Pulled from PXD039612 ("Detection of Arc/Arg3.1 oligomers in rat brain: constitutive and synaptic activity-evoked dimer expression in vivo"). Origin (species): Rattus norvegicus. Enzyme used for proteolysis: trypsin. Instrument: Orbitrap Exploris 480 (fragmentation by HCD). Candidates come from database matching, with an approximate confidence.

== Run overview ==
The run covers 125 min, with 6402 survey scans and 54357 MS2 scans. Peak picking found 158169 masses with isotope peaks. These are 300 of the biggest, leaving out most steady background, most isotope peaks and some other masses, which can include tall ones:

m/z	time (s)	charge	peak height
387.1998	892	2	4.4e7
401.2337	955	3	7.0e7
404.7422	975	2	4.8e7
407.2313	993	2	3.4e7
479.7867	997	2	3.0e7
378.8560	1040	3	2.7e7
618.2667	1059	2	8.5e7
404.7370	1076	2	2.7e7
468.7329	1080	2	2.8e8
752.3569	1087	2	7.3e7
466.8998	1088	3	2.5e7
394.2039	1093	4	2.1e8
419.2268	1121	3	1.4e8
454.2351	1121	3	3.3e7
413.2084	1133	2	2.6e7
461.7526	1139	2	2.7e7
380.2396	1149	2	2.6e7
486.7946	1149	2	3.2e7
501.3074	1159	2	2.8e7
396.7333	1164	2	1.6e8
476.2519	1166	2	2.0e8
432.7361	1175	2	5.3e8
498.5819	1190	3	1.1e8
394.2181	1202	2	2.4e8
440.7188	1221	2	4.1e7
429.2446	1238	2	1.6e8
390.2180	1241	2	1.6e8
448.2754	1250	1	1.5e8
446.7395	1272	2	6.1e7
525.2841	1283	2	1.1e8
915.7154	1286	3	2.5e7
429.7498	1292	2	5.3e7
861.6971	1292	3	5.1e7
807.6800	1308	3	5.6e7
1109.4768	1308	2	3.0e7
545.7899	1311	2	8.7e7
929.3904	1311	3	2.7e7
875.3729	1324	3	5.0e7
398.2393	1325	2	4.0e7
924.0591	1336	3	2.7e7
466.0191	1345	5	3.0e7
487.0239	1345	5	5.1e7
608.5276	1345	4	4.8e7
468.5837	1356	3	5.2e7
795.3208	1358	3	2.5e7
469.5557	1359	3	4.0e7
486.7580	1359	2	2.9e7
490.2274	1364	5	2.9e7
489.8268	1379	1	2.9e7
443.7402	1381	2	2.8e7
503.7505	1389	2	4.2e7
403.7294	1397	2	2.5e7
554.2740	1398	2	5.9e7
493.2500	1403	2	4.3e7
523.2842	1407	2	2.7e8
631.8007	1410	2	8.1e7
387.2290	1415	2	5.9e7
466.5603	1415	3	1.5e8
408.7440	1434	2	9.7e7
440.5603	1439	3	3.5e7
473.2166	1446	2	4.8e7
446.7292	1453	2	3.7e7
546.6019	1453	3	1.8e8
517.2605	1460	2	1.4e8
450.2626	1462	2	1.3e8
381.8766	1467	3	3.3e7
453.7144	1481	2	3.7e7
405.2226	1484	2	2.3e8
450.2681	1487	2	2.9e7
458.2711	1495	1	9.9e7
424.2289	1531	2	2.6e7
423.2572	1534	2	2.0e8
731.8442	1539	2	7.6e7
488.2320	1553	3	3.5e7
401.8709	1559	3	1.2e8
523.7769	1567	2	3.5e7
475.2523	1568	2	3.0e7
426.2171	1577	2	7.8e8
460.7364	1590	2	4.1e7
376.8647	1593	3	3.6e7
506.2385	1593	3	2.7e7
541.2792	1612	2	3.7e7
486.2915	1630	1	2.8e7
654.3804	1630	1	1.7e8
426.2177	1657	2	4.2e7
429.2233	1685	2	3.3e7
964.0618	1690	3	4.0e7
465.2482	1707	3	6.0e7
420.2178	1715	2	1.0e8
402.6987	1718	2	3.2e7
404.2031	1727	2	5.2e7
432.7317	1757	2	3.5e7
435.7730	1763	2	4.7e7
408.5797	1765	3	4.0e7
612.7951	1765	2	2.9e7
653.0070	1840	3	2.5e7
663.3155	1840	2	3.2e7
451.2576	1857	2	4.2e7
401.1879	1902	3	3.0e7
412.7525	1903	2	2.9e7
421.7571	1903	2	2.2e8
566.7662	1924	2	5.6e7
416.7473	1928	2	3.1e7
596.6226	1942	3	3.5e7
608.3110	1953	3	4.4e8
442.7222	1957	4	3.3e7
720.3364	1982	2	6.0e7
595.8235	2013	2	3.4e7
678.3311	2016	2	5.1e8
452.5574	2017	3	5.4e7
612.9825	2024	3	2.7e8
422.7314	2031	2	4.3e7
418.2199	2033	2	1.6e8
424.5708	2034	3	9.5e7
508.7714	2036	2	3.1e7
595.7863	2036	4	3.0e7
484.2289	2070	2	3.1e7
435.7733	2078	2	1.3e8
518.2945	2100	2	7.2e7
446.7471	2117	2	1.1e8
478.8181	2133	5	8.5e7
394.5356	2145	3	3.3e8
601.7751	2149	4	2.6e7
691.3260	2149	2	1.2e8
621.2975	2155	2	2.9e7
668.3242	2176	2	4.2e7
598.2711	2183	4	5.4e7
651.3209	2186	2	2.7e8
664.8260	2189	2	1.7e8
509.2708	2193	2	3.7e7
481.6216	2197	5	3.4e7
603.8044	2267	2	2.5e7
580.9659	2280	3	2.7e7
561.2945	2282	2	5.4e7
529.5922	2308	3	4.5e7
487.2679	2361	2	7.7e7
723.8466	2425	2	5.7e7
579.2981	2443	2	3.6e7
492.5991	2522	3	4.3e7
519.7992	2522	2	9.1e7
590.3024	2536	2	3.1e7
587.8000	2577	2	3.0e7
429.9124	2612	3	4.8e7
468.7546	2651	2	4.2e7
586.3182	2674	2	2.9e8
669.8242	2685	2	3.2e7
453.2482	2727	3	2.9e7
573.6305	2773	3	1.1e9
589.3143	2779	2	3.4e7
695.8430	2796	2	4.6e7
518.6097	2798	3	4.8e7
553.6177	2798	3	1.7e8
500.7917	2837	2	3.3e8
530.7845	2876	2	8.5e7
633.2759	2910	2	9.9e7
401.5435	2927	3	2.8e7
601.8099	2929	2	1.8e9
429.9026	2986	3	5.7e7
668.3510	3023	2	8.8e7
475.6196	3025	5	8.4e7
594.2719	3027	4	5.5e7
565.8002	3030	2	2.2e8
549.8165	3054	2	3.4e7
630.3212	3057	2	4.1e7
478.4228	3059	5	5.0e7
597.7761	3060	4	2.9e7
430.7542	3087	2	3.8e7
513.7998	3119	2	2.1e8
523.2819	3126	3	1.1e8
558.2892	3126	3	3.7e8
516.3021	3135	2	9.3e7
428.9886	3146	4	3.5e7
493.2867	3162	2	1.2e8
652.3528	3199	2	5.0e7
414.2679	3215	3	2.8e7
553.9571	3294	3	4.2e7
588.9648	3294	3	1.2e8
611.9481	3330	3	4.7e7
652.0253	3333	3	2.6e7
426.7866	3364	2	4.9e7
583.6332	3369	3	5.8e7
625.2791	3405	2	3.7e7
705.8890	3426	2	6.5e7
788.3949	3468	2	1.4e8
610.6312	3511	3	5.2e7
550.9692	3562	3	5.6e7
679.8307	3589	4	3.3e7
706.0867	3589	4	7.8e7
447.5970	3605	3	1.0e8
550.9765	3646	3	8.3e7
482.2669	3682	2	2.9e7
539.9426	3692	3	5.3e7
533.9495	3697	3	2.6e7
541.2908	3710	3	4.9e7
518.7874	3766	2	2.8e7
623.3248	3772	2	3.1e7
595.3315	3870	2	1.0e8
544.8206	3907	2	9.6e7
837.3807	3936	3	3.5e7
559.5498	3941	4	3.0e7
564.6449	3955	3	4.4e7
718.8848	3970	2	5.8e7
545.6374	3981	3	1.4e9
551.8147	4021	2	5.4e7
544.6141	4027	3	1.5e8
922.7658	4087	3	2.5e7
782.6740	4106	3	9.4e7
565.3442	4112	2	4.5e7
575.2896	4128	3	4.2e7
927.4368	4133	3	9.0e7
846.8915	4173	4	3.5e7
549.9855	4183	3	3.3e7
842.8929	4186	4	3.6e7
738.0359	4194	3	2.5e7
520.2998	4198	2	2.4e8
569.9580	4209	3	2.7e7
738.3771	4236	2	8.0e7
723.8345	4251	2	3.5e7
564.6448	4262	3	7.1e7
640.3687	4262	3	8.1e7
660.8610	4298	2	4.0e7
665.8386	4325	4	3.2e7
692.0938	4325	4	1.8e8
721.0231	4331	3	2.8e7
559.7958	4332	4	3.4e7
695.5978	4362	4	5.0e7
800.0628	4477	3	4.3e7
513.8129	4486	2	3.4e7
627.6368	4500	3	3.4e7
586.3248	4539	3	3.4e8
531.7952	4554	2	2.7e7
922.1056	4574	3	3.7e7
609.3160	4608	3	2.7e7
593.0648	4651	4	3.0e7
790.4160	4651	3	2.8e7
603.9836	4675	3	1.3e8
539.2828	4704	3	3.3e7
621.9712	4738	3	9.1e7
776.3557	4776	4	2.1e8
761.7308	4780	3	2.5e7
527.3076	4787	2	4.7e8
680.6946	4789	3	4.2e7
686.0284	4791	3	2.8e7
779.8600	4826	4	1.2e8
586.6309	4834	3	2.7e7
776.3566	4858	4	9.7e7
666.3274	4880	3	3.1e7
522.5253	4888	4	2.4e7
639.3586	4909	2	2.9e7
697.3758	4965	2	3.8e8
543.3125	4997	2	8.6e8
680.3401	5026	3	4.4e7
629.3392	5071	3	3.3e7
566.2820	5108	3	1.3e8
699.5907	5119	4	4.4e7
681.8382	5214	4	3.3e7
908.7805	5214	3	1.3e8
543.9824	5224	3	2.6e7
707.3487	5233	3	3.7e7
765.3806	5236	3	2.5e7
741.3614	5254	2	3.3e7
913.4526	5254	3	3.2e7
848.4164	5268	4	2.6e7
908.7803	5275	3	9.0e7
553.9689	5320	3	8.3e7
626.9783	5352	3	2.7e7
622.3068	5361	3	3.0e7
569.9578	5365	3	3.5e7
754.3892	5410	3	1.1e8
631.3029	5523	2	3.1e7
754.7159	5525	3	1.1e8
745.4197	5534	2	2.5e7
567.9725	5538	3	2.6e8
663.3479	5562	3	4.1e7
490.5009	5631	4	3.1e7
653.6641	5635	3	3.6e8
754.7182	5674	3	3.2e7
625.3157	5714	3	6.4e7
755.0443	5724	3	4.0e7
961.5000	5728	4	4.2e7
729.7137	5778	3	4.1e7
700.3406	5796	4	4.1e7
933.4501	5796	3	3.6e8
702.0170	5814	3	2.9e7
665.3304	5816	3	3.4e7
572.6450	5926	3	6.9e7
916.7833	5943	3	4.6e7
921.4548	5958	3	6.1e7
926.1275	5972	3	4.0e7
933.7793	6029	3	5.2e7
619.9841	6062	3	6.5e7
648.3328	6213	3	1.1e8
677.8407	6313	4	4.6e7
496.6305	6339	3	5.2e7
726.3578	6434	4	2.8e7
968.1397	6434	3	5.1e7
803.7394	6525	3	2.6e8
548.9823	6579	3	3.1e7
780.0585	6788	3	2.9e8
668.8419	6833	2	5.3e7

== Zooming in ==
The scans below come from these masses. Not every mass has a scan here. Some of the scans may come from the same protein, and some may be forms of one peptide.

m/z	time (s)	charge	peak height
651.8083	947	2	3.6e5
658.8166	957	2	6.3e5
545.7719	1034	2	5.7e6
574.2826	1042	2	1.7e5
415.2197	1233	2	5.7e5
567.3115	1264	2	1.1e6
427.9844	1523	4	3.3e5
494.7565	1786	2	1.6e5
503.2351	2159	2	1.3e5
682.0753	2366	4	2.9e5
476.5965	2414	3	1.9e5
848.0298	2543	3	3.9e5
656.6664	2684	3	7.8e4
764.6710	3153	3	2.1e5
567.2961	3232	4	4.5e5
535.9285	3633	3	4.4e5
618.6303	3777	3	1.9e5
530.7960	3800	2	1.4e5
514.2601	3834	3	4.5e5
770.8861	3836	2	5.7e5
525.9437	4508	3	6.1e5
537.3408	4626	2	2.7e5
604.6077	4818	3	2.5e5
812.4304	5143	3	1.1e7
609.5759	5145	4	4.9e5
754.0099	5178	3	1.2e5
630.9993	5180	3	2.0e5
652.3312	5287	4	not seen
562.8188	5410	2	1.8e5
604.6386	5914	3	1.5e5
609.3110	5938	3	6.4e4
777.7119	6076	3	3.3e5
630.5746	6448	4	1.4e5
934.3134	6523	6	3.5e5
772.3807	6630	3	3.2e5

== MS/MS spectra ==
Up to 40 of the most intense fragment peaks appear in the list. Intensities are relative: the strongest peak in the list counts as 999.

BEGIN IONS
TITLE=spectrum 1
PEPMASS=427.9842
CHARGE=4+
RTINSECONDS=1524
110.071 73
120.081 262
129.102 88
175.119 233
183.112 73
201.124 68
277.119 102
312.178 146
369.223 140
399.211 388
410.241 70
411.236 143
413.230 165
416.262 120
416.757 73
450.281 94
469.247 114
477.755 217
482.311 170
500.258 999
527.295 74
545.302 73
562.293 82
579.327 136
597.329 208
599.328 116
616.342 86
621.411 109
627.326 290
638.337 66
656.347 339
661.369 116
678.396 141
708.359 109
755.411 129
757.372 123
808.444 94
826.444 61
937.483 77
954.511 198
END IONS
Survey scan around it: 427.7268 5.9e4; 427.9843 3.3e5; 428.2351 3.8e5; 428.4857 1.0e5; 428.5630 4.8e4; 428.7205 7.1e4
Call: KAIHEVFEVGVTSHR
P(correct): 99%
From: Ras-related GTP-binding protein (Rragc, Q0D2L6)
Ion assignments:
ion	m/z
immonium H	110.071
immonium F	120.081
y1	175.119
b2-NH3	183.112
internal VT	201.124
internal FE	277.119
y2	312.178
y3	399.211
b7²⁺	413.230
b4	450.281
b8-NH3²⁺	469.247
b8²⁺	477.755
y4	500.258
b9²⁺	527.295
b5-NH3	562.293
b5	579.327
y5	599.328
y6-H2O	638.337
y6	656.347
b6-NH3	661.369
b6	678.396
y7	755.411
b7-NH3	808.444
b8-NH3	937.483
b8	954.511

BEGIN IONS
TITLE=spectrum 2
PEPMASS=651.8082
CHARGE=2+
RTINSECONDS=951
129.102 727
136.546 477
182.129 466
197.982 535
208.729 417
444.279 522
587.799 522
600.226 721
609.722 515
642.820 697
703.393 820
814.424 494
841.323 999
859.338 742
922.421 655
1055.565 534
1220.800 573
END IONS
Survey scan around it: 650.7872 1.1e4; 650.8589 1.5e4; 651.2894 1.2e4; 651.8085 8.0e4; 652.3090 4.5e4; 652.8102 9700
Call: SC(+57.02)SHQTSAPSLK
P(correct): 90%
From: Ras-related GTP-binding protein (Rragc, Q0D2L6)
Ion assignments:
ion	m/z
y1-H2O	129.102
y4	444.279
b5	600.226
y7	703.393
y8-NH3	814.424
b8-H2O	841.323
b8	859.338
y10	1055.565

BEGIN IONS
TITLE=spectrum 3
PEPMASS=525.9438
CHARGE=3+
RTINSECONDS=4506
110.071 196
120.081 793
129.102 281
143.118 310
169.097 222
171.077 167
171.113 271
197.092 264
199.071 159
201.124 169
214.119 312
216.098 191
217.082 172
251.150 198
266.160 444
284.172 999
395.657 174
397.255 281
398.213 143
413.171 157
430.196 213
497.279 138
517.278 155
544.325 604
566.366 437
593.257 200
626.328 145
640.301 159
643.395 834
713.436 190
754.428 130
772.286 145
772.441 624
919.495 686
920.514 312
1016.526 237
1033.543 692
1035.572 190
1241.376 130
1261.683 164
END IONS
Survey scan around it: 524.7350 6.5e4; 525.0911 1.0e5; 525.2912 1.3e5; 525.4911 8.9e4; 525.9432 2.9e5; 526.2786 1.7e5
Call: VNTDINFEVFIHK
P(correct): 99%
From: a variant or close relative of Ras-related GTP-binding protein (Rragc, Q0D2L6)
Ion assignments:
ion	m/z
immonium H	110.071
immonium F	120.081
y1-H2O	129.102
b2-NH3	197.092
internal TD-H2O	199.071
b2	214.119
internal NT	216.098
internal TD	217.082
internal IH	251.150
y2-H2O	266.160
y2	284.172
y3	397.255
b4-NH3	413.171
b4	430.196
y8²⁺	517.278
y4	544.325
b6-NH3	640.301
y5	643.395
y6-H2O	754.428
y6	772.441
y7	919.495
y8-NH3	1016.526
y8	1033.543

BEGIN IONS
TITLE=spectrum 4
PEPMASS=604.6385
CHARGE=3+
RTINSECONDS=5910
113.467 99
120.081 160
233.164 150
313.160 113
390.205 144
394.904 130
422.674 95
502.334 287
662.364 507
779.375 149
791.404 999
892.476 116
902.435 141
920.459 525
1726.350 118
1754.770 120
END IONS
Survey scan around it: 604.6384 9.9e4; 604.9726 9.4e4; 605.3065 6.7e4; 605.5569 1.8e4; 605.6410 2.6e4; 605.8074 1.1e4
Call: LFEAFGNIEEC(+57.02)TILR
P(correct): 90%
From: CUGBP Elav-like family member 4 (Celf4, A0A8I5ZKE7)
Ion assignments:
ion	m/z
immonium F	120.081
a2	233.164
b3	390.205
y4	502.334
y5	662.364
b7	779.375
y6	791.404
y7-H2O	902.435
y7	920.459

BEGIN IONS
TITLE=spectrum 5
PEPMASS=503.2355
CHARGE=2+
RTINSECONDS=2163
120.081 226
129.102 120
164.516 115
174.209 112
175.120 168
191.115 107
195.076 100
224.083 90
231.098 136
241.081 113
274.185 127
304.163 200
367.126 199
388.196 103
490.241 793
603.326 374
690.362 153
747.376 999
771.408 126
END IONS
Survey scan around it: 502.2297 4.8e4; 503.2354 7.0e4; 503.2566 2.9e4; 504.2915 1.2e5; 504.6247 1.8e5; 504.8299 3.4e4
Call: EEGSLWER
P(correct): 99%
From: Sodium-dependent proline transporter (Slc6a7, P28573)
Ion assignments:
ion	m/z
y1	175.120
a2	231.098
b2-H2O	241.081
y2	304.163
y3	490.241
y4	603.326
y5	690.362
y6	747.376

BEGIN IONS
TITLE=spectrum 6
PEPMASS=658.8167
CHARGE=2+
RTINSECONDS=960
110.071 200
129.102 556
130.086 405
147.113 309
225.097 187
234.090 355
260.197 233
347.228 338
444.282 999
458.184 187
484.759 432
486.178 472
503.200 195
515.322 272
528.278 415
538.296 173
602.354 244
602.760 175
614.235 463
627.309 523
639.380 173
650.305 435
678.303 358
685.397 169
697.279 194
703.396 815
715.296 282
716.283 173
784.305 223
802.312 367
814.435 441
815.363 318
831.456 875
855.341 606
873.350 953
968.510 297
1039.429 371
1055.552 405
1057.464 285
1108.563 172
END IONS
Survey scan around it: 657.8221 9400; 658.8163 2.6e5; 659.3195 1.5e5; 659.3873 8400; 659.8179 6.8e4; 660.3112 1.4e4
Relative to scan 2, the neutral mass is about 14.02 Da heavier. The peaks in common include scan 2's y4, y7 and y10. Moved by the same mass: scan 2's b5 to 614.235, b8 to 873.350.
Call: SC(+71.04)SHQTSAPSLK
P(correct): 75%
Runners-up: none of these [25%]
From: Ras-related GTP-binding protein (Rragc, Q0D2L6), if the peptide is right
Ion assignments:
ion	m/z
immonium H	110.071
y1-H2O	129.102
y1-NH3	130.086
y1	147.113
internal SH	225.097
a2	234.090
y2	260.197
y3	347.228
y4	444.282
a4	458.184
y9²⁺	484.759
b4	486.178
y5	515.322
y10²⁺	528.278
y6	602.354
b5	614.235
parent-NH3²⁺	650.305
y7-H2O	685.397
b6-H2O	697.279
y7	703.396
b7-H2O	784.305
b7	802.312
y8-NH3	814.435
y8	831.456
b8-H2O	855.341
b8	873.350
y9	968.510
b10-H2O	1039.429
y10	1055.552

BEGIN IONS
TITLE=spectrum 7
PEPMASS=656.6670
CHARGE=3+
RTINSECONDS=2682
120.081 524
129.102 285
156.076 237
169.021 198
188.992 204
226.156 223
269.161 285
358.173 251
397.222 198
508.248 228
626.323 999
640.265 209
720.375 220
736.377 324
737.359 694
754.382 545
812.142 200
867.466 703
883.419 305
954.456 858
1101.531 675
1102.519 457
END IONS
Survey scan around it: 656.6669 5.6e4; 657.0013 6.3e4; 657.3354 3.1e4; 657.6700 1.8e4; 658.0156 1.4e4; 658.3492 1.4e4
Call: PKPDSEAGTAFIQTQQLH
P(correct): 98%
From: Pyruvate kinase PKM (Pkm, P11980)
Ion assignments:
ion	m/z
immonium F	120.081
y1	156.076
b2	226.156
y2	269.161
internal QTQ	358.173
y3	397.222
b5-NH3	508.248
y5	626.323
y6-H2O	736.377
y6-NH3	737.359
y6	754.382
y7	867.466
b9	883.419
b10	954.456
b11	1101.531

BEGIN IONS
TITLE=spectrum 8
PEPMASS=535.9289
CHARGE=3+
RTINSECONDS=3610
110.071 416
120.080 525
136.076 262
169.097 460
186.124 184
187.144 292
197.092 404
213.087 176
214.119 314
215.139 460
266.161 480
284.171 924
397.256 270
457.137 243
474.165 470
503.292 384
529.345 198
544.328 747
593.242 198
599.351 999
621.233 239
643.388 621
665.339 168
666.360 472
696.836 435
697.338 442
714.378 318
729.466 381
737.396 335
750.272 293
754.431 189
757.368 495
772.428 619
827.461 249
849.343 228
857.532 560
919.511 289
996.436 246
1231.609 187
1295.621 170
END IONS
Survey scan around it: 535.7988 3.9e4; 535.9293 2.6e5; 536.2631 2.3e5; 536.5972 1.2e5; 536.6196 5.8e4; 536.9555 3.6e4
Call: VNPDM(+15.99)NFEVFIHK
P(correct): 99%
From: Ras-related GTP-binding protein (Rragc, Q0D2L6)
Ion assignments:
ion	m/z
immonium H	110.071
immonium F	120.080
a2	186.124
b2-NH3	197.092
b2	214.119
y2-H2O	266.161
y2	284.171
y3	397.256
internal NPDM(+15.99)	474.165
y4	544.328
internal PDM(+15.99)NF	621.233
y5	643.388
y11²⁺	696.836
y11²⁺+i	697.338
internal PDM(+15.99)NFE	750.272
y6-H2O	754.431
y6	772.428
y7	919.511
y10-CH4SO	1231.609
y10	1295.621

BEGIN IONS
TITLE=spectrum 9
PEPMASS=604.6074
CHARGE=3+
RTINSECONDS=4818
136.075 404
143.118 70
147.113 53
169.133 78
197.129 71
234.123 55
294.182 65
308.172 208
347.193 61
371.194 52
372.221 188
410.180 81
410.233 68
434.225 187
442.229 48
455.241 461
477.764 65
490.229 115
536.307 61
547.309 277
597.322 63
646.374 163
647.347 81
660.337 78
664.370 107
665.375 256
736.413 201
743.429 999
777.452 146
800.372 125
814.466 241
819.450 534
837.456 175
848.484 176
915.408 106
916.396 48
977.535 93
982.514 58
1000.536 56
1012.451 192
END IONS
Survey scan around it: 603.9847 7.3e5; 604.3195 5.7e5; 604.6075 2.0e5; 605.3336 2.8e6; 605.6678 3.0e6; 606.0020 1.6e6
Call: C(+57.02)E(+14.02)ASAVPAPDFEWYR
P(correct): 35%
Runners-up: none of these [65%]
From: Limbic system-associated membrane protein (Lsamp, Q62813), if the peptide is right
Ion assignments:
ion	m/z
immonium Y	136.075
b8	800.372
y6	915.408
b10	1012.451

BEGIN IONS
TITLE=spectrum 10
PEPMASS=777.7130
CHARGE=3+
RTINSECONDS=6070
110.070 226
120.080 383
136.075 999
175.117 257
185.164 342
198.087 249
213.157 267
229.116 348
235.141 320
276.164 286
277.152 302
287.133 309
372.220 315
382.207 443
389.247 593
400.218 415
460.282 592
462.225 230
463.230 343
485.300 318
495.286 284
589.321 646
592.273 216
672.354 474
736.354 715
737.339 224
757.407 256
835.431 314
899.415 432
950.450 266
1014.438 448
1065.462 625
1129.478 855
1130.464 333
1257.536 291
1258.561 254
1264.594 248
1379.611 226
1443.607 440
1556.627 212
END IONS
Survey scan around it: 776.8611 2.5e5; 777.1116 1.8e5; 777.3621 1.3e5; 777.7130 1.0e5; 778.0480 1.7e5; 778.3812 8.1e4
Call: GTGALIYVIDAQDDYM(+15.99)EALTR
P(correct): 99%
From: Ras-related GTP-binding protein (Rragc, Q0D2L6)
Ion assignments:
ion	m/z
immonium Y	136.075
y1	175.117
internal VI-CO	185.164
b3-H2O	198.087
internal VI	213.157
internal ID	229.116
y2	276.164
internal IY	277.152
b4	287.133
y3-NH3	372.220
b5-H2O	382.207
y3	389.247
b5	400.218
y4	460.282
b6-H2O	495.286
y5	589.321
y6	736.354
b8-H2O	757.407
y7	899.415
y8-CH4SO	950.450
y8	1014.438
y9	1129.478
y10	1257.536
y12	1443.607

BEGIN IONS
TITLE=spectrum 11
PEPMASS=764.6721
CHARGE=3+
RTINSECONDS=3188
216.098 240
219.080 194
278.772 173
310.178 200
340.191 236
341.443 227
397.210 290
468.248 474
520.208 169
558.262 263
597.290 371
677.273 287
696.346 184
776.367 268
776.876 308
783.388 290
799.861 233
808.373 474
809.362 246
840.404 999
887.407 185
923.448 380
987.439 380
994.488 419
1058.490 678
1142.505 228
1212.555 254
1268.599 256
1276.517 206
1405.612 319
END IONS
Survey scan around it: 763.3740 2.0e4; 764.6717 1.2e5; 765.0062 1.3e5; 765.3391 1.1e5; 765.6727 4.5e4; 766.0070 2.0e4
Call: ASSQSTDPLEAM(+15.99)AM(+15.99)GSVEASYK
P(correct): 99%
From: Pyruvate kinase PKM (Pkm, P11980)
Ion assignments:
ion	m/z
internal SQ	216.098
internal AM(+15.99)	219.080
y2	310.178
y3	397.210
y4	468.248
internal PLEAM(+15.99)	558.262
y5	597.290
b7	677.273
y6	696.346
y7	783.388
y15-NH3²⁺	799.861
y15²⁺	808.373
y8	840.404
b9	887.407
y9-CH4SO	923.448
y9	987.439
y10-CH4SO	994.488
y10	1058.490
y12-CH4SO	1212.555
y13	1405.612

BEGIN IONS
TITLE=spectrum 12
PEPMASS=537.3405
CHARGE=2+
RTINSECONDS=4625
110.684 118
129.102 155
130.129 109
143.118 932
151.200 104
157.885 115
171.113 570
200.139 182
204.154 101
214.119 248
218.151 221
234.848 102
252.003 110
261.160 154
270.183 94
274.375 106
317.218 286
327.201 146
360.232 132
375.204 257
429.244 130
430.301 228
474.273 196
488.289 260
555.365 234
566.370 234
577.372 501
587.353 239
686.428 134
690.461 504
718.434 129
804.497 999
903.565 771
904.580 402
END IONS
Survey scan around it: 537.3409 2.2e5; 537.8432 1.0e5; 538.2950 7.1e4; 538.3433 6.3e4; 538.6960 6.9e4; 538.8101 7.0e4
Call: AVVNIFLVAK
P(correct): 99%
From: Vesicular inhibitory amino acid transporter (Slc32a1, O35458)
Ion assignments:
ion	m/z
y1-H2O	129.102
a2	143.118
b2	171.113
y2-H2O	200.139
internal VN	214.119
y2	218.151
internal IF	261.160
b3	270.183
y3	317.218
internal VNI	327.201
internal NIF	375.204
y4	430.301
internal VNIF	474.273
internal NIFL	488.289
y5	577.372
y6	690.461
y7	804.497
y8	903.565

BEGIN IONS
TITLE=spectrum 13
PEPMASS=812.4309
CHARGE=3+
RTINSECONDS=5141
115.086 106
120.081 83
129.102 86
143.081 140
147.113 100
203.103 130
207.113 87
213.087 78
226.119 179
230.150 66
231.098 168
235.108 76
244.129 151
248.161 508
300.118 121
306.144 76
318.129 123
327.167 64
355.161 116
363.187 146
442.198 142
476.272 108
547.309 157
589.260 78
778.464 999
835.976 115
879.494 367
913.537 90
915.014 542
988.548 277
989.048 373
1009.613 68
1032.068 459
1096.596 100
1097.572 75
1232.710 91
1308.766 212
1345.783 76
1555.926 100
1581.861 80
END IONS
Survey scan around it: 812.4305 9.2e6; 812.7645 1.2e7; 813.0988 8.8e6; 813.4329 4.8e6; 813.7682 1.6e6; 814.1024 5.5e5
Call: AATESFASDPILYRPVAVALDTK
P(correct): 99%
From: Pyruvate kinase PKM (Pkm, P11980)
Ion assignments:
ion	m/z
a2	115.086
immonium F	120.081
y1-H2O	129.102
b2	143.081
y1	147.113
internal TE-CO	203.103
internal SF-CO	207.113
internal DP	213.087
b3-H2O	226.119
y2-H2O	230.150
internal TE	231.098
internal SF	235.108
b3	244.129
y2	248.161
internal SDP	300.118
internal SFA	306.144
internal TES	318.129
b4-H2O	355.161
y3	363.187
b5-H2O	442.198
y4	476.272
y5	547.309
b6-H2O	589.260
y14²⁺	778.464
y15²⁺	835.976
y16²⁺	879.494
y9	913.537
y17²⁺	915.014
y18²⁺	988.548
y18²⁺+i	989.048
y19²⁺	1032.068
y11	1232.710
y12	1345.783
y14	1555.926

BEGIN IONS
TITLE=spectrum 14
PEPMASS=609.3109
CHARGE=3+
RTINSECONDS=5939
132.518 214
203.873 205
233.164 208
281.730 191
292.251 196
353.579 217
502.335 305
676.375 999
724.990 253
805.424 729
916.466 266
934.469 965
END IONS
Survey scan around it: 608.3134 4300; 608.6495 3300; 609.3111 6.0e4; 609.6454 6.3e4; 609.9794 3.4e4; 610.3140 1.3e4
Call: LFEAFGNIEEC(+71.04)TILR
P(correct): 40%
Runners-up: none of these [60%]
From: CUGBP Elav-like family member 4 (Celf4, A0A8I5ZKE7), if the peptide is right
Ion assignments:
ion	m/z
a2	233.164
y4	502.335
y5	676.375
y6	805.424
y7-H2O	916.466
y7	934.469

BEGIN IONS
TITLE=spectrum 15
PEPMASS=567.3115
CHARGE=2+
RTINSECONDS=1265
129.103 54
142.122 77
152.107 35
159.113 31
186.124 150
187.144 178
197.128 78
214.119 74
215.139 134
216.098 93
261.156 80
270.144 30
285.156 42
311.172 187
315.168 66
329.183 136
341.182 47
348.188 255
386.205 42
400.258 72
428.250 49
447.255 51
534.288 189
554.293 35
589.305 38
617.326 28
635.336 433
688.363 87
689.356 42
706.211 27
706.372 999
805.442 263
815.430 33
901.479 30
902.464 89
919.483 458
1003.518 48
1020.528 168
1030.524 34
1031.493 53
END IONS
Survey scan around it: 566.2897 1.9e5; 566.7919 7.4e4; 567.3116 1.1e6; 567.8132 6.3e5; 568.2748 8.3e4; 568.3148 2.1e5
Call: LTNVATSVSNK
P(correct): 99%
From: Vesicular inhibitory amino acid transporter (Slc32a1, O35458)
Ion assignments:
ion	m/z
y1-H2O	129.103
internal NV-CO	186.124
a2	187.144
b2-H2O	197.128
internal NV	214.119
b2	215.139
internal TN	216.098
y2	261.156
internal NVA	285.156
b3-H2O	311.172
internal TNV	315.168
b3	329.183
y3	348.188
internal TNVA	386.205
a4	400.258
b4	428.250
y4	447.255
y5	534.288
y6-H2O	617.326
y6	635.336
y7-H2O	688.363
y7	706.372
y8	805.442
y9-H2O	901.479
y9-NH3	902.464
y9	919.483
y10	1020.528

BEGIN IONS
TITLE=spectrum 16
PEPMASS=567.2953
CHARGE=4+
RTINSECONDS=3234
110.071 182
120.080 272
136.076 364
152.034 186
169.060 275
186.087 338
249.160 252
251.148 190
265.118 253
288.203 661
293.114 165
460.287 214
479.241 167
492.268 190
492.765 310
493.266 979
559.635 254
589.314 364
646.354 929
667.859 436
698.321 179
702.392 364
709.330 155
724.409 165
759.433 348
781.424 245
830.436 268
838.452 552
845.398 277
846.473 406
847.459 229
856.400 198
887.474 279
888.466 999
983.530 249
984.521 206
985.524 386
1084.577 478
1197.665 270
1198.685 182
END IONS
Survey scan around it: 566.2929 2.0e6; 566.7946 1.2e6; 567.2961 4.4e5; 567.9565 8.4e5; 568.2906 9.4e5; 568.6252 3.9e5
Call: GQEYINNIHLTHSLGESVVR
P(correct): 99%
From: E3 ubiquitin-protein ligase XIAP (Xiap, Q9R0I6)
Ion assignments:
ion	m/z
immonium H	110.071
immonium Y	136.076
b2-NH3	169.060
b2	186.087
internal EY-CO	265.118
internal EY	293.114
y4	460.287
internal NNIH	479.241
y9²⁺	492.268
y6	646.354
y12²⁺	667.859
y13²⁺	724.409
y7	759.433
y14²⁺	781.424
y15²⁺	838.452
y8	846.473
y9	983.530
y10	1084.577
y11	1197.665

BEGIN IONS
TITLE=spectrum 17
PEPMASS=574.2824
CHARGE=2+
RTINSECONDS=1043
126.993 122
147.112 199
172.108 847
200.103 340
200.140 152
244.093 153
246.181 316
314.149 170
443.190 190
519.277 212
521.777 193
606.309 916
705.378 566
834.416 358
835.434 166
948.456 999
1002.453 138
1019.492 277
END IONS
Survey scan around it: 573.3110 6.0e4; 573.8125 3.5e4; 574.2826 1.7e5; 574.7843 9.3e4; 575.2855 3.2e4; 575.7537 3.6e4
Call: (+57.02)-AANEVSSADVK
P(correct): 85%
Runners-up: none of these [15%]
From: Limbic system-associated membrane protein (Lsamp, Q62813)
Ion assignments:
ion	m/z
y1	147.112
a2	172.108
b2	200.103
internal NE	244.093
y2	246.181
b3	314.149
b4	443.190
y5	519.277
y6	606.309
y7	705.378
y8	834.416
y9	948.456
y10	1019.492

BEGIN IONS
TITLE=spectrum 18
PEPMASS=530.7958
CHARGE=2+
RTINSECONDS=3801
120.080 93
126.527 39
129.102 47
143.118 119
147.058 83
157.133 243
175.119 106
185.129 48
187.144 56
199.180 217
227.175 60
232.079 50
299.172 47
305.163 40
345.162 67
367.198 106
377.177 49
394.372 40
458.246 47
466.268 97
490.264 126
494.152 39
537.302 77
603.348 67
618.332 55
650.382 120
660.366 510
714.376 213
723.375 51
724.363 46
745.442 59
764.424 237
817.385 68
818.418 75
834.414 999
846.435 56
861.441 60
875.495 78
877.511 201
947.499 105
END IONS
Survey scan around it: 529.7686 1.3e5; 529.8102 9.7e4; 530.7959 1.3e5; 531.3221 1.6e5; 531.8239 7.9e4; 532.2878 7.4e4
Call: LLC(+71.04)GLLSDR
P(correct): 90%
From: Macrophage migration inhibitory factor (Mif, P30904)
Ion assignments:
ion	m/z
y1	175.119
a2	199.180
b2	227.175
internal LC(+71.04)G	345.162
y3	377.177
b4	458.246
y4	490.264
y5	603.348
y6	660.366
y7-NH3	817.385
y7	834.414
y8	947.499

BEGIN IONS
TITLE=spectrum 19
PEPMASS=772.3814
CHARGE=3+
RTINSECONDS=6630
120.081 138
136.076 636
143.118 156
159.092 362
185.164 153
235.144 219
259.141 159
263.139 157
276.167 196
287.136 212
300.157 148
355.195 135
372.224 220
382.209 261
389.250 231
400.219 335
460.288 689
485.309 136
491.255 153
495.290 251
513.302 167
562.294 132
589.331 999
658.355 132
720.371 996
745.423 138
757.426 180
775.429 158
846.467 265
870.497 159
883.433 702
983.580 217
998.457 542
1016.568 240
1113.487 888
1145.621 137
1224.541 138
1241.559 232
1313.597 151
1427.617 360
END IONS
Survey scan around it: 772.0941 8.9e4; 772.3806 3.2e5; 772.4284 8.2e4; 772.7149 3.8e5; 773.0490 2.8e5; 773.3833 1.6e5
Relative to scan 10, the neutral mass is about 15.99 Da lighter. Recurring here: that scan's b4, b5, y2, y3, y4 and y5. Shifted by that mass: that scan's y6 to 720.371, y7 to 883.433, y8 to 998.457, y9 to 1113.487, y10 to 1241.559.
Call: GTGALIYVIDAQDDYMEALTR
P(correct): 99%
From: Ras-related GTP-binding protein (Rragc, Q0D2L6)
Ion assignments:
ion	m/z
immonium Y	136.076
internal YV-CO	235.144
y2-NH3	259.141
internal YV	263.139
y2	276.167
b4	287.136
internal IDA	300.157
y3-NH3	372.224
b5-H2O	382.209
y3	389.250
b5	400.219
y4	460.288
a6	485.309
b6-H2O	495.290
b6	513.302
y5	589.331
b7-H2O	658.355
y6	720.371
b8-H2O	757.426
b8	775.429
b9-H2O	870.497
y7	883.433
y8	998.457
y9	1113.487
y10	1241.559
y12	1427.617

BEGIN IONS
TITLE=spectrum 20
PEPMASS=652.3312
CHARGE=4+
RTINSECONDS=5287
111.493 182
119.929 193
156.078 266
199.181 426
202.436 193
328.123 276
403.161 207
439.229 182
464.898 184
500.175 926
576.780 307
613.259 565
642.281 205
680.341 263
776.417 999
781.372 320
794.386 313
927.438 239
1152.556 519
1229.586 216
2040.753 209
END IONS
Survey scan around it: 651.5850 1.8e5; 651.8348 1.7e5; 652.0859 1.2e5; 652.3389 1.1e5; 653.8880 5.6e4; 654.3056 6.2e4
Call: LLPDWKDVEETKPELSLLGDGDH
P(correct): 90%
From: Isoamyl acetate-hydrolyzing esterase 1 homolog (Iah1, Q711G3)
Ion assignments:
ion	m/z
y1	156.078
a2	199.181
y3	328.123
y5	500.175
y11²⁺	576.780
y6	613.259
b13²⁺	776.417
y17²⁺	927.438
y11	1152.556

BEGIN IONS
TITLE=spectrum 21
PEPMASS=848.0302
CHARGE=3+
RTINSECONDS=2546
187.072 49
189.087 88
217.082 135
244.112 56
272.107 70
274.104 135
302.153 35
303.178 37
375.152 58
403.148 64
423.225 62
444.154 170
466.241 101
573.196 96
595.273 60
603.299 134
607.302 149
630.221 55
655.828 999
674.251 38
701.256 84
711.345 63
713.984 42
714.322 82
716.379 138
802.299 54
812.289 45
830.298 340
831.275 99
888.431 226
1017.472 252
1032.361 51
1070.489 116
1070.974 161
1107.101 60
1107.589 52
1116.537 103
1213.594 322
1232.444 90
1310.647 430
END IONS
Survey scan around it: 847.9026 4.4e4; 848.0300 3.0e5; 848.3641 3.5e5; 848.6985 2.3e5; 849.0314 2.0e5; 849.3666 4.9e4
Call: SEGEPC(+71.04)GDEGAEPPVEGDIHYQR
P(correct): 65%
Runners-up: none of these [35%]
From: Vesicular inhibitory amino acid transporter (Slc32a1, O35458), if the peptide is right
Ion assignments:
ion	m/z
internal EG	187.072
a2	189.087
b2	217.082
internal PC(+71.04)-CO	244.112
internal PC(+71.04)	272.107
b3	274.104
y4²⁺	302.153
y2	303.178
a4	375.152
b4	403.148
internal EPPV	423.225
internal PC(+71.04)GD	444.154
y3	466.241
internal PC(+71.04)GDE	573.196
internal PPVEGD	595.273
y4	603.299
y10²⁺	607.302
internal PC(+71.04)GDEG	630.221
y11²⁺	655.828
b6	674.251
y12-H2O²⁺	711.345
y5	716.379
y7	888.431
y8	1017.472
b10	1032.361
y19²⁺	1070.489
y9	1116.537
y10	1213.594
b12	1232.444
y11	1310.647

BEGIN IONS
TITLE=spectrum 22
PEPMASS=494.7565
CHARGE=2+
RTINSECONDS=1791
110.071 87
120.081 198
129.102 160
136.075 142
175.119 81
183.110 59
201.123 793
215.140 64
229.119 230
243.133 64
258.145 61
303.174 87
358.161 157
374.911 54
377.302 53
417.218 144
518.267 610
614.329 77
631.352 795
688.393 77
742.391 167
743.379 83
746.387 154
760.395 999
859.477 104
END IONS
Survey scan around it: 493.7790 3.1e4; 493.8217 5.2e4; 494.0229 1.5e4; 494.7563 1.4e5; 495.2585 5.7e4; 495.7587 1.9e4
Call: DLELTNQR
P(correct): 99%
From: Similar to paraneoplastic antigen (Predicted) (Cdr2l, A6HKM0)
Ion assignments:
ion	m/z
y1	175.119
a2	201.123
internal LT	215.140
b2	229.119
internal LE	243.133
y2	303.174
b3	358.161
y3	417.218
y4	518.267
y5-NH3	614.329
y5	631.352
y6-H2O	742.391
y6	760.395

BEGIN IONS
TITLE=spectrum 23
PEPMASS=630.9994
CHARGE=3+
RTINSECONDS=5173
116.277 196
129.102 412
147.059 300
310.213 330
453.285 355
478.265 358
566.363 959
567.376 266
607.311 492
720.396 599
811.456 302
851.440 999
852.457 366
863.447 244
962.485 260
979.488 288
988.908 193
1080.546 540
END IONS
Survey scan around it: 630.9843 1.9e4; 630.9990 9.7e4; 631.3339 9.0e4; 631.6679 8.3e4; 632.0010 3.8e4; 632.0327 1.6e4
Call: AGKPVIC(+57.02)ANQMLESMIK as its M+1 isotope
P(correct): 90%
From: a variant or close relative of Pyruvate kinase PKM (Pkm, P11980)
Ion assignments:
ion	m/z
y1-H2O	129.102
internal PVI	310.213
b5	453.285
y4	478.265
b6	566.363
y5	607.311
y6	720.396
y7	851.440
y8-NH3	962.485
y8	979.488

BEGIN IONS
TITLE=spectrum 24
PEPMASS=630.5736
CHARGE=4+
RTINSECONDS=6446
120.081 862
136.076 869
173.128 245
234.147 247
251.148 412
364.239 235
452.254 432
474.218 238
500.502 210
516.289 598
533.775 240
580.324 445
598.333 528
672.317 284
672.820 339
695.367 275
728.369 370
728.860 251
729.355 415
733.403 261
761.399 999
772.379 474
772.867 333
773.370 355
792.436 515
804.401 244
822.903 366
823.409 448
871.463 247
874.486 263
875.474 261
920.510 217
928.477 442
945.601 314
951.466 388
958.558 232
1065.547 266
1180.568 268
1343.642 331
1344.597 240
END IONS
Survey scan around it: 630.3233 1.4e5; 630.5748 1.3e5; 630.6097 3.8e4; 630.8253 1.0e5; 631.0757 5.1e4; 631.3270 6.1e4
Call: LHLSFYLTSIYDHSIFEAFSK as its M+1 isotope
P(correct): 95%
From: Ras-related GTP-binding protein (Rragc, Q0D2L6)
Ion assignments:
ion	m/z
immonium F	120.081
immonium Y	136.076
y2	234.147
b2	251.148
b3	364.239
y4	452.254
b5-H2O	580.324
b5	598.333
y11²⁺	672.317
y11²⁺+i	672.820
y6	728.369
y12²⁺	728.860
a6	733.403
b6	761.399
y13²⁺	772.379
y14²⁺	822.903
y14²⁺+i	823.409
b7	874.486
y8	928.477
y9	1065.547
y10	1180.568
y11	1343.642

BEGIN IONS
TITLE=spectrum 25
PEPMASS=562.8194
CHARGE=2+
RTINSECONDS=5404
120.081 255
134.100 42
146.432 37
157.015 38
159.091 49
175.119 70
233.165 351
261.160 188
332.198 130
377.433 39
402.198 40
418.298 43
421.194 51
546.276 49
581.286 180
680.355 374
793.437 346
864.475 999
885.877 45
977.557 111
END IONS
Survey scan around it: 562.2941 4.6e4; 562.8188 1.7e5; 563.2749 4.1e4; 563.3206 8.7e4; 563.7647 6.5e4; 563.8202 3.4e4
Call: FLALVC(+57.02)FVR
P(correct): 99%
From: a variant or close relative of Ras-related GTP-binding protein (Rragc, Q0D2L6)
Ion assignments:
ion	m/z
immonium F	120.081
y1	175.119
a2	233.165
b2	261.160
b3	332.198
y4	581.286
y5	680.355
y6	793.437
y7	864.475
y8	977.557

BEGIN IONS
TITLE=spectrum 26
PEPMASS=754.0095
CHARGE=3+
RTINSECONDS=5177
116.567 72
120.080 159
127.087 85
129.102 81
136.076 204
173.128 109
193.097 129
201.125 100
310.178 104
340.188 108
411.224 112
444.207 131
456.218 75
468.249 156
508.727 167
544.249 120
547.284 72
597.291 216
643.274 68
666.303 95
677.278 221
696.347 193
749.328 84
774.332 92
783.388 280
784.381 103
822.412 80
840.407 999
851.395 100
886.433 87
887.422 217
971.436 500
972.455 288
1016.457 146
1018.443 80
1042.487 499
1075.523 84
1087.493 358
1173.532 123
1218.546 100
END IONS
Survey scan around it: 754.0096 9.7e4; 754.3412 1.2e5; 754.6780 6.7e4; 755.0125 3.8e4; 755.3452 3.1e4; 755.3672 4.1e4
Relative to scan 11, the neutral mass is about 31.99 Da lighter. Recurring here: that scan's b7, b9, y2, y4, y5, y6, y7 and y8.
Call: ASSQSTDPLEAMAMGSVEASYK
P(correct): 99%
From: Pyruvate kinase PKM (Pkm, P11980)
Ion assignments:
ion	m/z
y1-H2O	129.102
immonium Y	136.076
y2	310.178
internal PLE	340.188
internal PLEA	411.224
y4	468.249
y5	597.291
b7	677.278
y6	696.347
b8	774.332
y7	783.388
y8-H2O	822.412
y8	840.407
b9	887.422
y9	971.436
b10	1016.457
y10	1042.487
b11	1087.493
y11	1173.532
b12	1218.546

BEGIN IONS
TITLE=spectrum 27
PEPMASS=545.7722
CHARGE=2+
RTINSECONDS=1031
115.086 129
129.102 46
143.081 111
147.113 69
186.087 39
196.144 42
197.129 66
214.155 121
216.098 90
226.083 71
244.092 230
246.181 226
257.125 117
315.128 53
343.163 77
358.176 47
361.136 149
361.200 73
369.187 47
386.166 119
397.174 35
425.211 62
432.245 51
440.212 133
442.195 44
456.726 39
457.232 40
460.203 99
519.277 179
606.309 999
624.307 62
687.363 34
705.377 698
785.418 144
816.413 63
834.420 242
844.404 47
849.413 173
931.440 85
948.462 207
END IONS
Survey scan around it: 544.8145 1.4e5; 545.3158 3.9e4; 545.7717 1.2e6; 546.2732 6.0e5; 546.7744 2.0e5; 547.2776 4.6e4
Compared with scan 17, the neutral mass is about 57.02 Da lighter. Recurring here: scan 17's y1, y2, y5, y6, y7, y8 and y9. Moved by the same mass: that scan's b2 to 143.081, b3 to 257.125, b4 to 386.166.
Call: AANEVSSADVK
P(correct): 99%
From: Limbic system-associated membrane protein (Lsamp, Q62813)
Ion assignments:
ion	m/z
a2	115.086
y1-H2O	129.102
b2	143.081
y1	147.113
internal AN	186.087
internal NE-CO	216.098
internal NE-H2O	226.083
internal NE	244.092
y2	246.181
b3	257.125
internal ANE	315.128
internal NEV	343.163
internal SSAD	361.136
b4	386.166
y4	432.245
y5	519.277
y6	606.309
y7-H2O	687.363
y7	705.377
y8-H2O	816.413
y8	834.420
y9-NH3	931.440
y9	948.462

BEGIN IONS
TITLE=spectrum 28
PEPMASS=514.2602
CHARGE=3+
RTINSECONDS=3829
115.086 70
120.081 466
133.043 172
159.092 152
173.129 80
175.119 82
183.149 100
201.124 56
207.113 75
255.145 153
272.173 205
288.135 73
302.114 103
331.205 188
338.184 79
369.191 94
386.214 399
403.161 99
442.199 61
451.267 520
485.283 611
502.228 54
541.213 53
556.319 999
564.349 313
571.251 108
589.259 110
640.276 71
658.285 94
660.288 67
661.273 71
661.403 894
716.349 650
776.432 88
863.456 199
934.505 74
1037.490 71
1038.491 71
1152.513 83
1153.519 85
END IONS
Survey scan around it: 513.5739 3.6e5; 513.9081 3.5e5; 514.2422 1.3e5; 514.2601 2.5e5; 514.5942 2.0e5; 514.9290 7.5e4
Against scan 13, the neutral mass is about 894.51 Da lighter. Shifted by that mass, divided by the ion's charge: scan 13's y12 to 451.267 (y3 here), y14 to 661.403 (y5 here), y14²⁺ to 331.205 (y5²⁺ here).
Call: AATESFASDPILYR
P(correct): 99%
From: Pyruvate kinase PKM (Pkm, P11980)
Ion assignments:
ion	m/z
a2	115.086
immonium F	120.081
y1	175.119
y5²⁺	331.205
y2	338.184
y3	451.267
y4	564.349
b6-H2O	589.259
y5	661.403
y6	776.432
y7	863.456
y8	934.505

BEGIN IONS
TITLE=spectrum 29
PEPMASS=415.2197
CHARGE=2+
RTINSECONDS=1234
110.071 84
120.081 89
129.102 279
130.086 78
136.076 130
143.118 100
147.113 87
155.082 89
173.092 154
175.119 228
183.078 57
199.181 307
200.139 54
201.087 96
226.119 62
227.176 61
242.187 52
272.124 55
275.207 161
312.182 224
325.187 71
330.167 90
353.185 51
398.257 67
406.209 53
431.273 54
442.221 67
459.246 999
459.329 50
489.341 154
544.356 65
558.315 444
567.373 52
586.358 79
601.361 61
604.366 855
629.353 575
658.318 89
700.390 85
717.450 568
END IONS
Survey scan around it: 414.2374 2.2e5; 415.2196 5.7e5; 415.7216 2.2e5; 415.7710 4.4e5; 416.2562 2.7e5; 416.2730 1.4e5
Call: EAAVFHR
P(correct): 99%
From: Pyruvate kinase PKM (Pkm, P11980)
Ion assignments:
ion	m/z
immonium H	110.071
immonium F	120.081
a2	173.092
y1	175.119
b2-H2O	183.078
b2	201.087
b3	272.124
y2	312.182
b4-H2O	353.185
y3-NH3	442.221
y3	459.246
y4	558.315
y5	629.353
y6	700.390

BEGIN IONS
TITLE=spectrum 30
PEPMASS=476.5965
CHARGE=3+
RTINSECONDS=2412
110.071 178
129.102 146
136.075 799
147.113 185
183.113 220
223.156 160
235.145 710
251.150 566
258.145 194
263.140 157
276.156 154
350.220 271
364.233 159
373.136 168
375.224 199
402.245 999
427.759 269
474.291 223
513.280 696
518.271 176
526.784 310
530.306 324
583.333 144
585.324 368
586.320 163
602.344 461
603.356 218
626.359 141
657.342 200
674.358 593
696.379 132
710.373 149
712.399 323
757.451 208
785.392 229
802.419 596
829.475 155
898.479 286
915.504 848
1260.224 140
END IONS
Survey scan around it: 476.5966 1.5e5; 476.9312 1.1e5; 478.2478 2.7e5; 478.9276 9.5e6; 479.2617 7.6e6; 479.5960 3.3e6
Call: YVLHIQGSQGIGR
P(correct): 99%
From: Sodium-dependent proline transporter (Slc6a7, P28573)
Ion assignments:
ion	m/z
immonium H	110.071
immonium Y	136.075
internal LH-CO	223.156
a2	235.145
internal LH	251.150
b2	263.140
internal VLH	350.220
internal LHI	364.233
y4	402.245
b4	513.280
y10-NH3²⁺	518.271
y10²⁺	526.784
y5	530.306
y11²⁺	583.333
y7	674.358
y8-NH3	785.392
y8	802.419
b8	898.479
y9	915.504

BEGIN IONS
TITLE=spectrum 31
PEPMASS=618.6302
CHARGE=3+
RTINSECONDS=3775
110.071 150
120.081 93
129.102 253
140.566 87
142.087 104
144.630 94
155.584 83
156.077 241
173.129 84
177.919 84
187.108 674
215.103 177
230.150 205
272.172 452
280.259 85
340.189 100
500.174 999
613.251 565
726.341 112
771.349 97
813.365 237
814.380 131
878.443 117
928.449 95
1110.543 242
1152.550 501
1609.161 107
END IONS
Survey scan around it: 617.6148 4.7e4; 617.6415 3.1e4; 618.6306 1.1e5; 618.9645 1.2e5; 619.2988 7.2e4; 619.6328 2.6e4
Compared with scan 20, the neutral mass is about 752.43 Da lighter. Shared peaks include scan 20's y1, y5, y6 and y11.
Call: DVEETKPELSLLGDGDH
P(correct): 90%
From: Isoamyl acetate-hydrolyzing esterase 1 homolog (Iah1, Q711G3)
Ion assignments:
ion	m/z
immonium H	110.071
y1	156.077
a2	187.108
b2	215.103
internal TK	230.150
internal PEL	340.189
y5	500.174
y6	613.251
y7	726.341
y8	813.365
y11	1152.550

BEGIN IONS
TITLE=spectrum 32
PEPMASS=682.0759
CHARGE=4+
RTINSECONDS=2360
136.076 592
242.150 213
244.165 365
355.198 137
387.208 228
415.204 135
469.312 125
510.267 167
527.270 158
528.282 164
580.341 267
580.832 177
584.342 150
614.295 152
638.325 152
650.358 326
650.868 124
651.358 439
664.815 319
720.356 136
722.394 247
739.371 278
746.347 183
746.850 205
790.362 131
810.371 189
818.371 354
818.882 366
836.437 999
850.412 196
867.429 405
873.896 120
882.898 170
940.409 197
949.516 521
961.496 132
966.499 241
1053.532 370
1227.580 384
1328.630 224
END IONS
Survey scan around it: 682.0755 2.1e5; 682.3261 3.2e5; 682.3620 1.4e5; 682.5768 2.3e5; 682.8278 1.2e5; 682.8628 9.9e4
Call: IQKVDVYDEGSYTC(+71.04)SVQTQHEPK
P(correct): 90%
From: Limbic system-associated membrane protein (Lsamp, Q62813)
Ion assignments:
ion	m/z
immonium Y	136.076
b2	242.150
y2	244.165
y3-H2O	355.198
b4	469.312
y4	510.267
y9²⁺	527.270
b5	584.342
y10²⁺	614.295
y5	638.325
y11²⁺	664.815
y6	739.371
y12²⁺	746.347
y12²⁺+i	746.850
y14²⁺	818.371
y7-NH3	850.412
y7	867.429
y15-H2O²⁺	873.896
y15²⁺	882.898
y16²⁺	940.409
b8	961.496
y8	966.499
y9	1053.532
y10	1227.580
y11	1328.630

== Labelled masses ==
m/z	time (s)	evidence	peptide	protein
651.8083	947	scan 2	SC(+57.02)SHQTSAPSLK	Rragc
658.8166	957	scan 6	SC(+71.04)SHQTSAPSLK (uncertain)	Rragc, if the peptide is right
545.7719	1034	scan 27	AANEVSSADVK	Lsamp
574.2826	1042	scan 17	(+57.02)-AANEVSSADVK	Lsamp
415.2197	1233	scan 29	EAAVFHR	Pkm
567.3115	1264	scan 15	LTNVATSVSNK	Slc32a1
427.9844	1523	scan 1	KAIHEVFEVGVTSHR	Rragc
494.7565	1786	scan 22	DLELTNQR	Cdr2l
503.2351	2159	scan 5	EEGSLWER	Slc6a7
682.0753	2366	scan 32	IQKVDVYDEGSYTC(+71.04)SVQTQHEPK	Lsamp
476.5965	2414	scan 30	YVLHIQGSQGIGR	Slc6a7
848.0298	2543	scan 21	SEGEPC(+71.04)GDEGAEPPVEGDIHYQR (uncertain)	Slc32a1, if the peptide is right
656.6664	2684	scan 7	PKPDSEAGTAFIQTQQLH	Pkm
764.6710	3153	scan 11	ASSQSTDPLEAM(+15.99)AM(+15.99)GSVEASYK	Pkm
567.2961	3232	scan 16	GQEYINNIHLTHSLGESVVR	Xiap
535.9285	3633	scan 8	VNPDM(+15.99)NFEVFIHK	Rragc
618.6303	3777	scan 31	DVEETKPELSLLGDGDH	Iah1
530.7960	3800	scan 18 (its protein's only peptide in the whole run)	LLC(+71.04)GLLSDR	Mif (rests on one peptide)
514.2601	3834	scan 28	AATESFASDPILYR	Pkm
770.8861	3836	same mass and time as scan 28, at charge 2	AATESFASDPILYR	Pkm
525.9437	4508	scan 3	VNTDINFEVFIHK	a variant or close relative of Rragc
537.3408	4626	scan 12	AVVNIFLVAK	Slc32a1
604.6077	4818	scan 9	C(+57.02)E(+14.02)ASAVPAPDFEWYR (only a guess)	Lsamp, if the peptide is right
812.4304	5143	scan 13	AATESFASDPILYRPVAVALDTK	Pkm
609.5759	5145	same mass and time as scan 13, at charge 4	AATESFASDPILYRPVAVALDTK	Pkm
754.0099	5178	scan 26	ASSQSTDPLEAMAMGSVEASYK	Pkm
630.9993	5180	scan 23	AGKPVIC(+57.02)ANQMLESMIK as its M+1 isotope	a variant or close relative of Pkm
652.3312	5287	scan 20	LLPDWKDVEETKPELSLLGDGDH	Iah1
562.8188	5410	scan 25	FLALVC(+57.02)FVR	a variant or close relative of Rragc
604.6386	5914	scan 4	LFEAFGNIEEC(+57.02)TILR	Celf4
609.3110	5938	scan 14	LFEAFGNIEEC(+71.04)TILR (only a guess)	Celf4, if the peptide is right
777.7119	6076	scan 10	GTGALIYVIDAQDDYM(+15.99)EALTR	Rragc
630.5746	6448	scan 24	LHLSFYLTSIYDHSIFEAFSK as its M+1 isotope	Rragc
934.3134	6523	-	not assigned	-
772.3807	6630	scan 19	GTGALIYVIDAQDDYMEALTR	Rragc

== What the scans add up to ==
- Scans 1, 2, 3, 8, 10, 19, 24 and 25: 7 peptides of Ras-related GTP-binding protein (Rragc, Q0D2L6) or of its close relatives. Scan 6 may belong here too.
- Scans 5 and 30: 2 peptides of Sodium-dependent proline transporter (Slc6a7, P28573). These scans cover residues 197-209 and 561-568 of its 637 residues.
- Scans 7, 11, 13, 23, 26, 28 and 29: 6 peptides of Pyruvate kinase PKM (Pkm, P11980) or of its close relatives.
- Scans 12 and 15: 2 peptides of Vesicular inhibitory amino acid transporter (Slc32a1, O35458). These scans cover residues 9-19 and 380-389 of its 525 residues. Scan 21 may belong here too.
- Scans 17, 27 and 32: 2 peptides of Limbic system-associated membrane protein (Lsamp, Q62813). These scans cover residues 98-120 and 199-209 of its 338 residues. Scan 9 may belong here too.
- Scans 20 and 31: 2 peptides of Isoamyl acetate-hydrolyzing esterase 1 homolog (Iah1, Q711G3). These scans cover residues 227-249 of its 249 residues.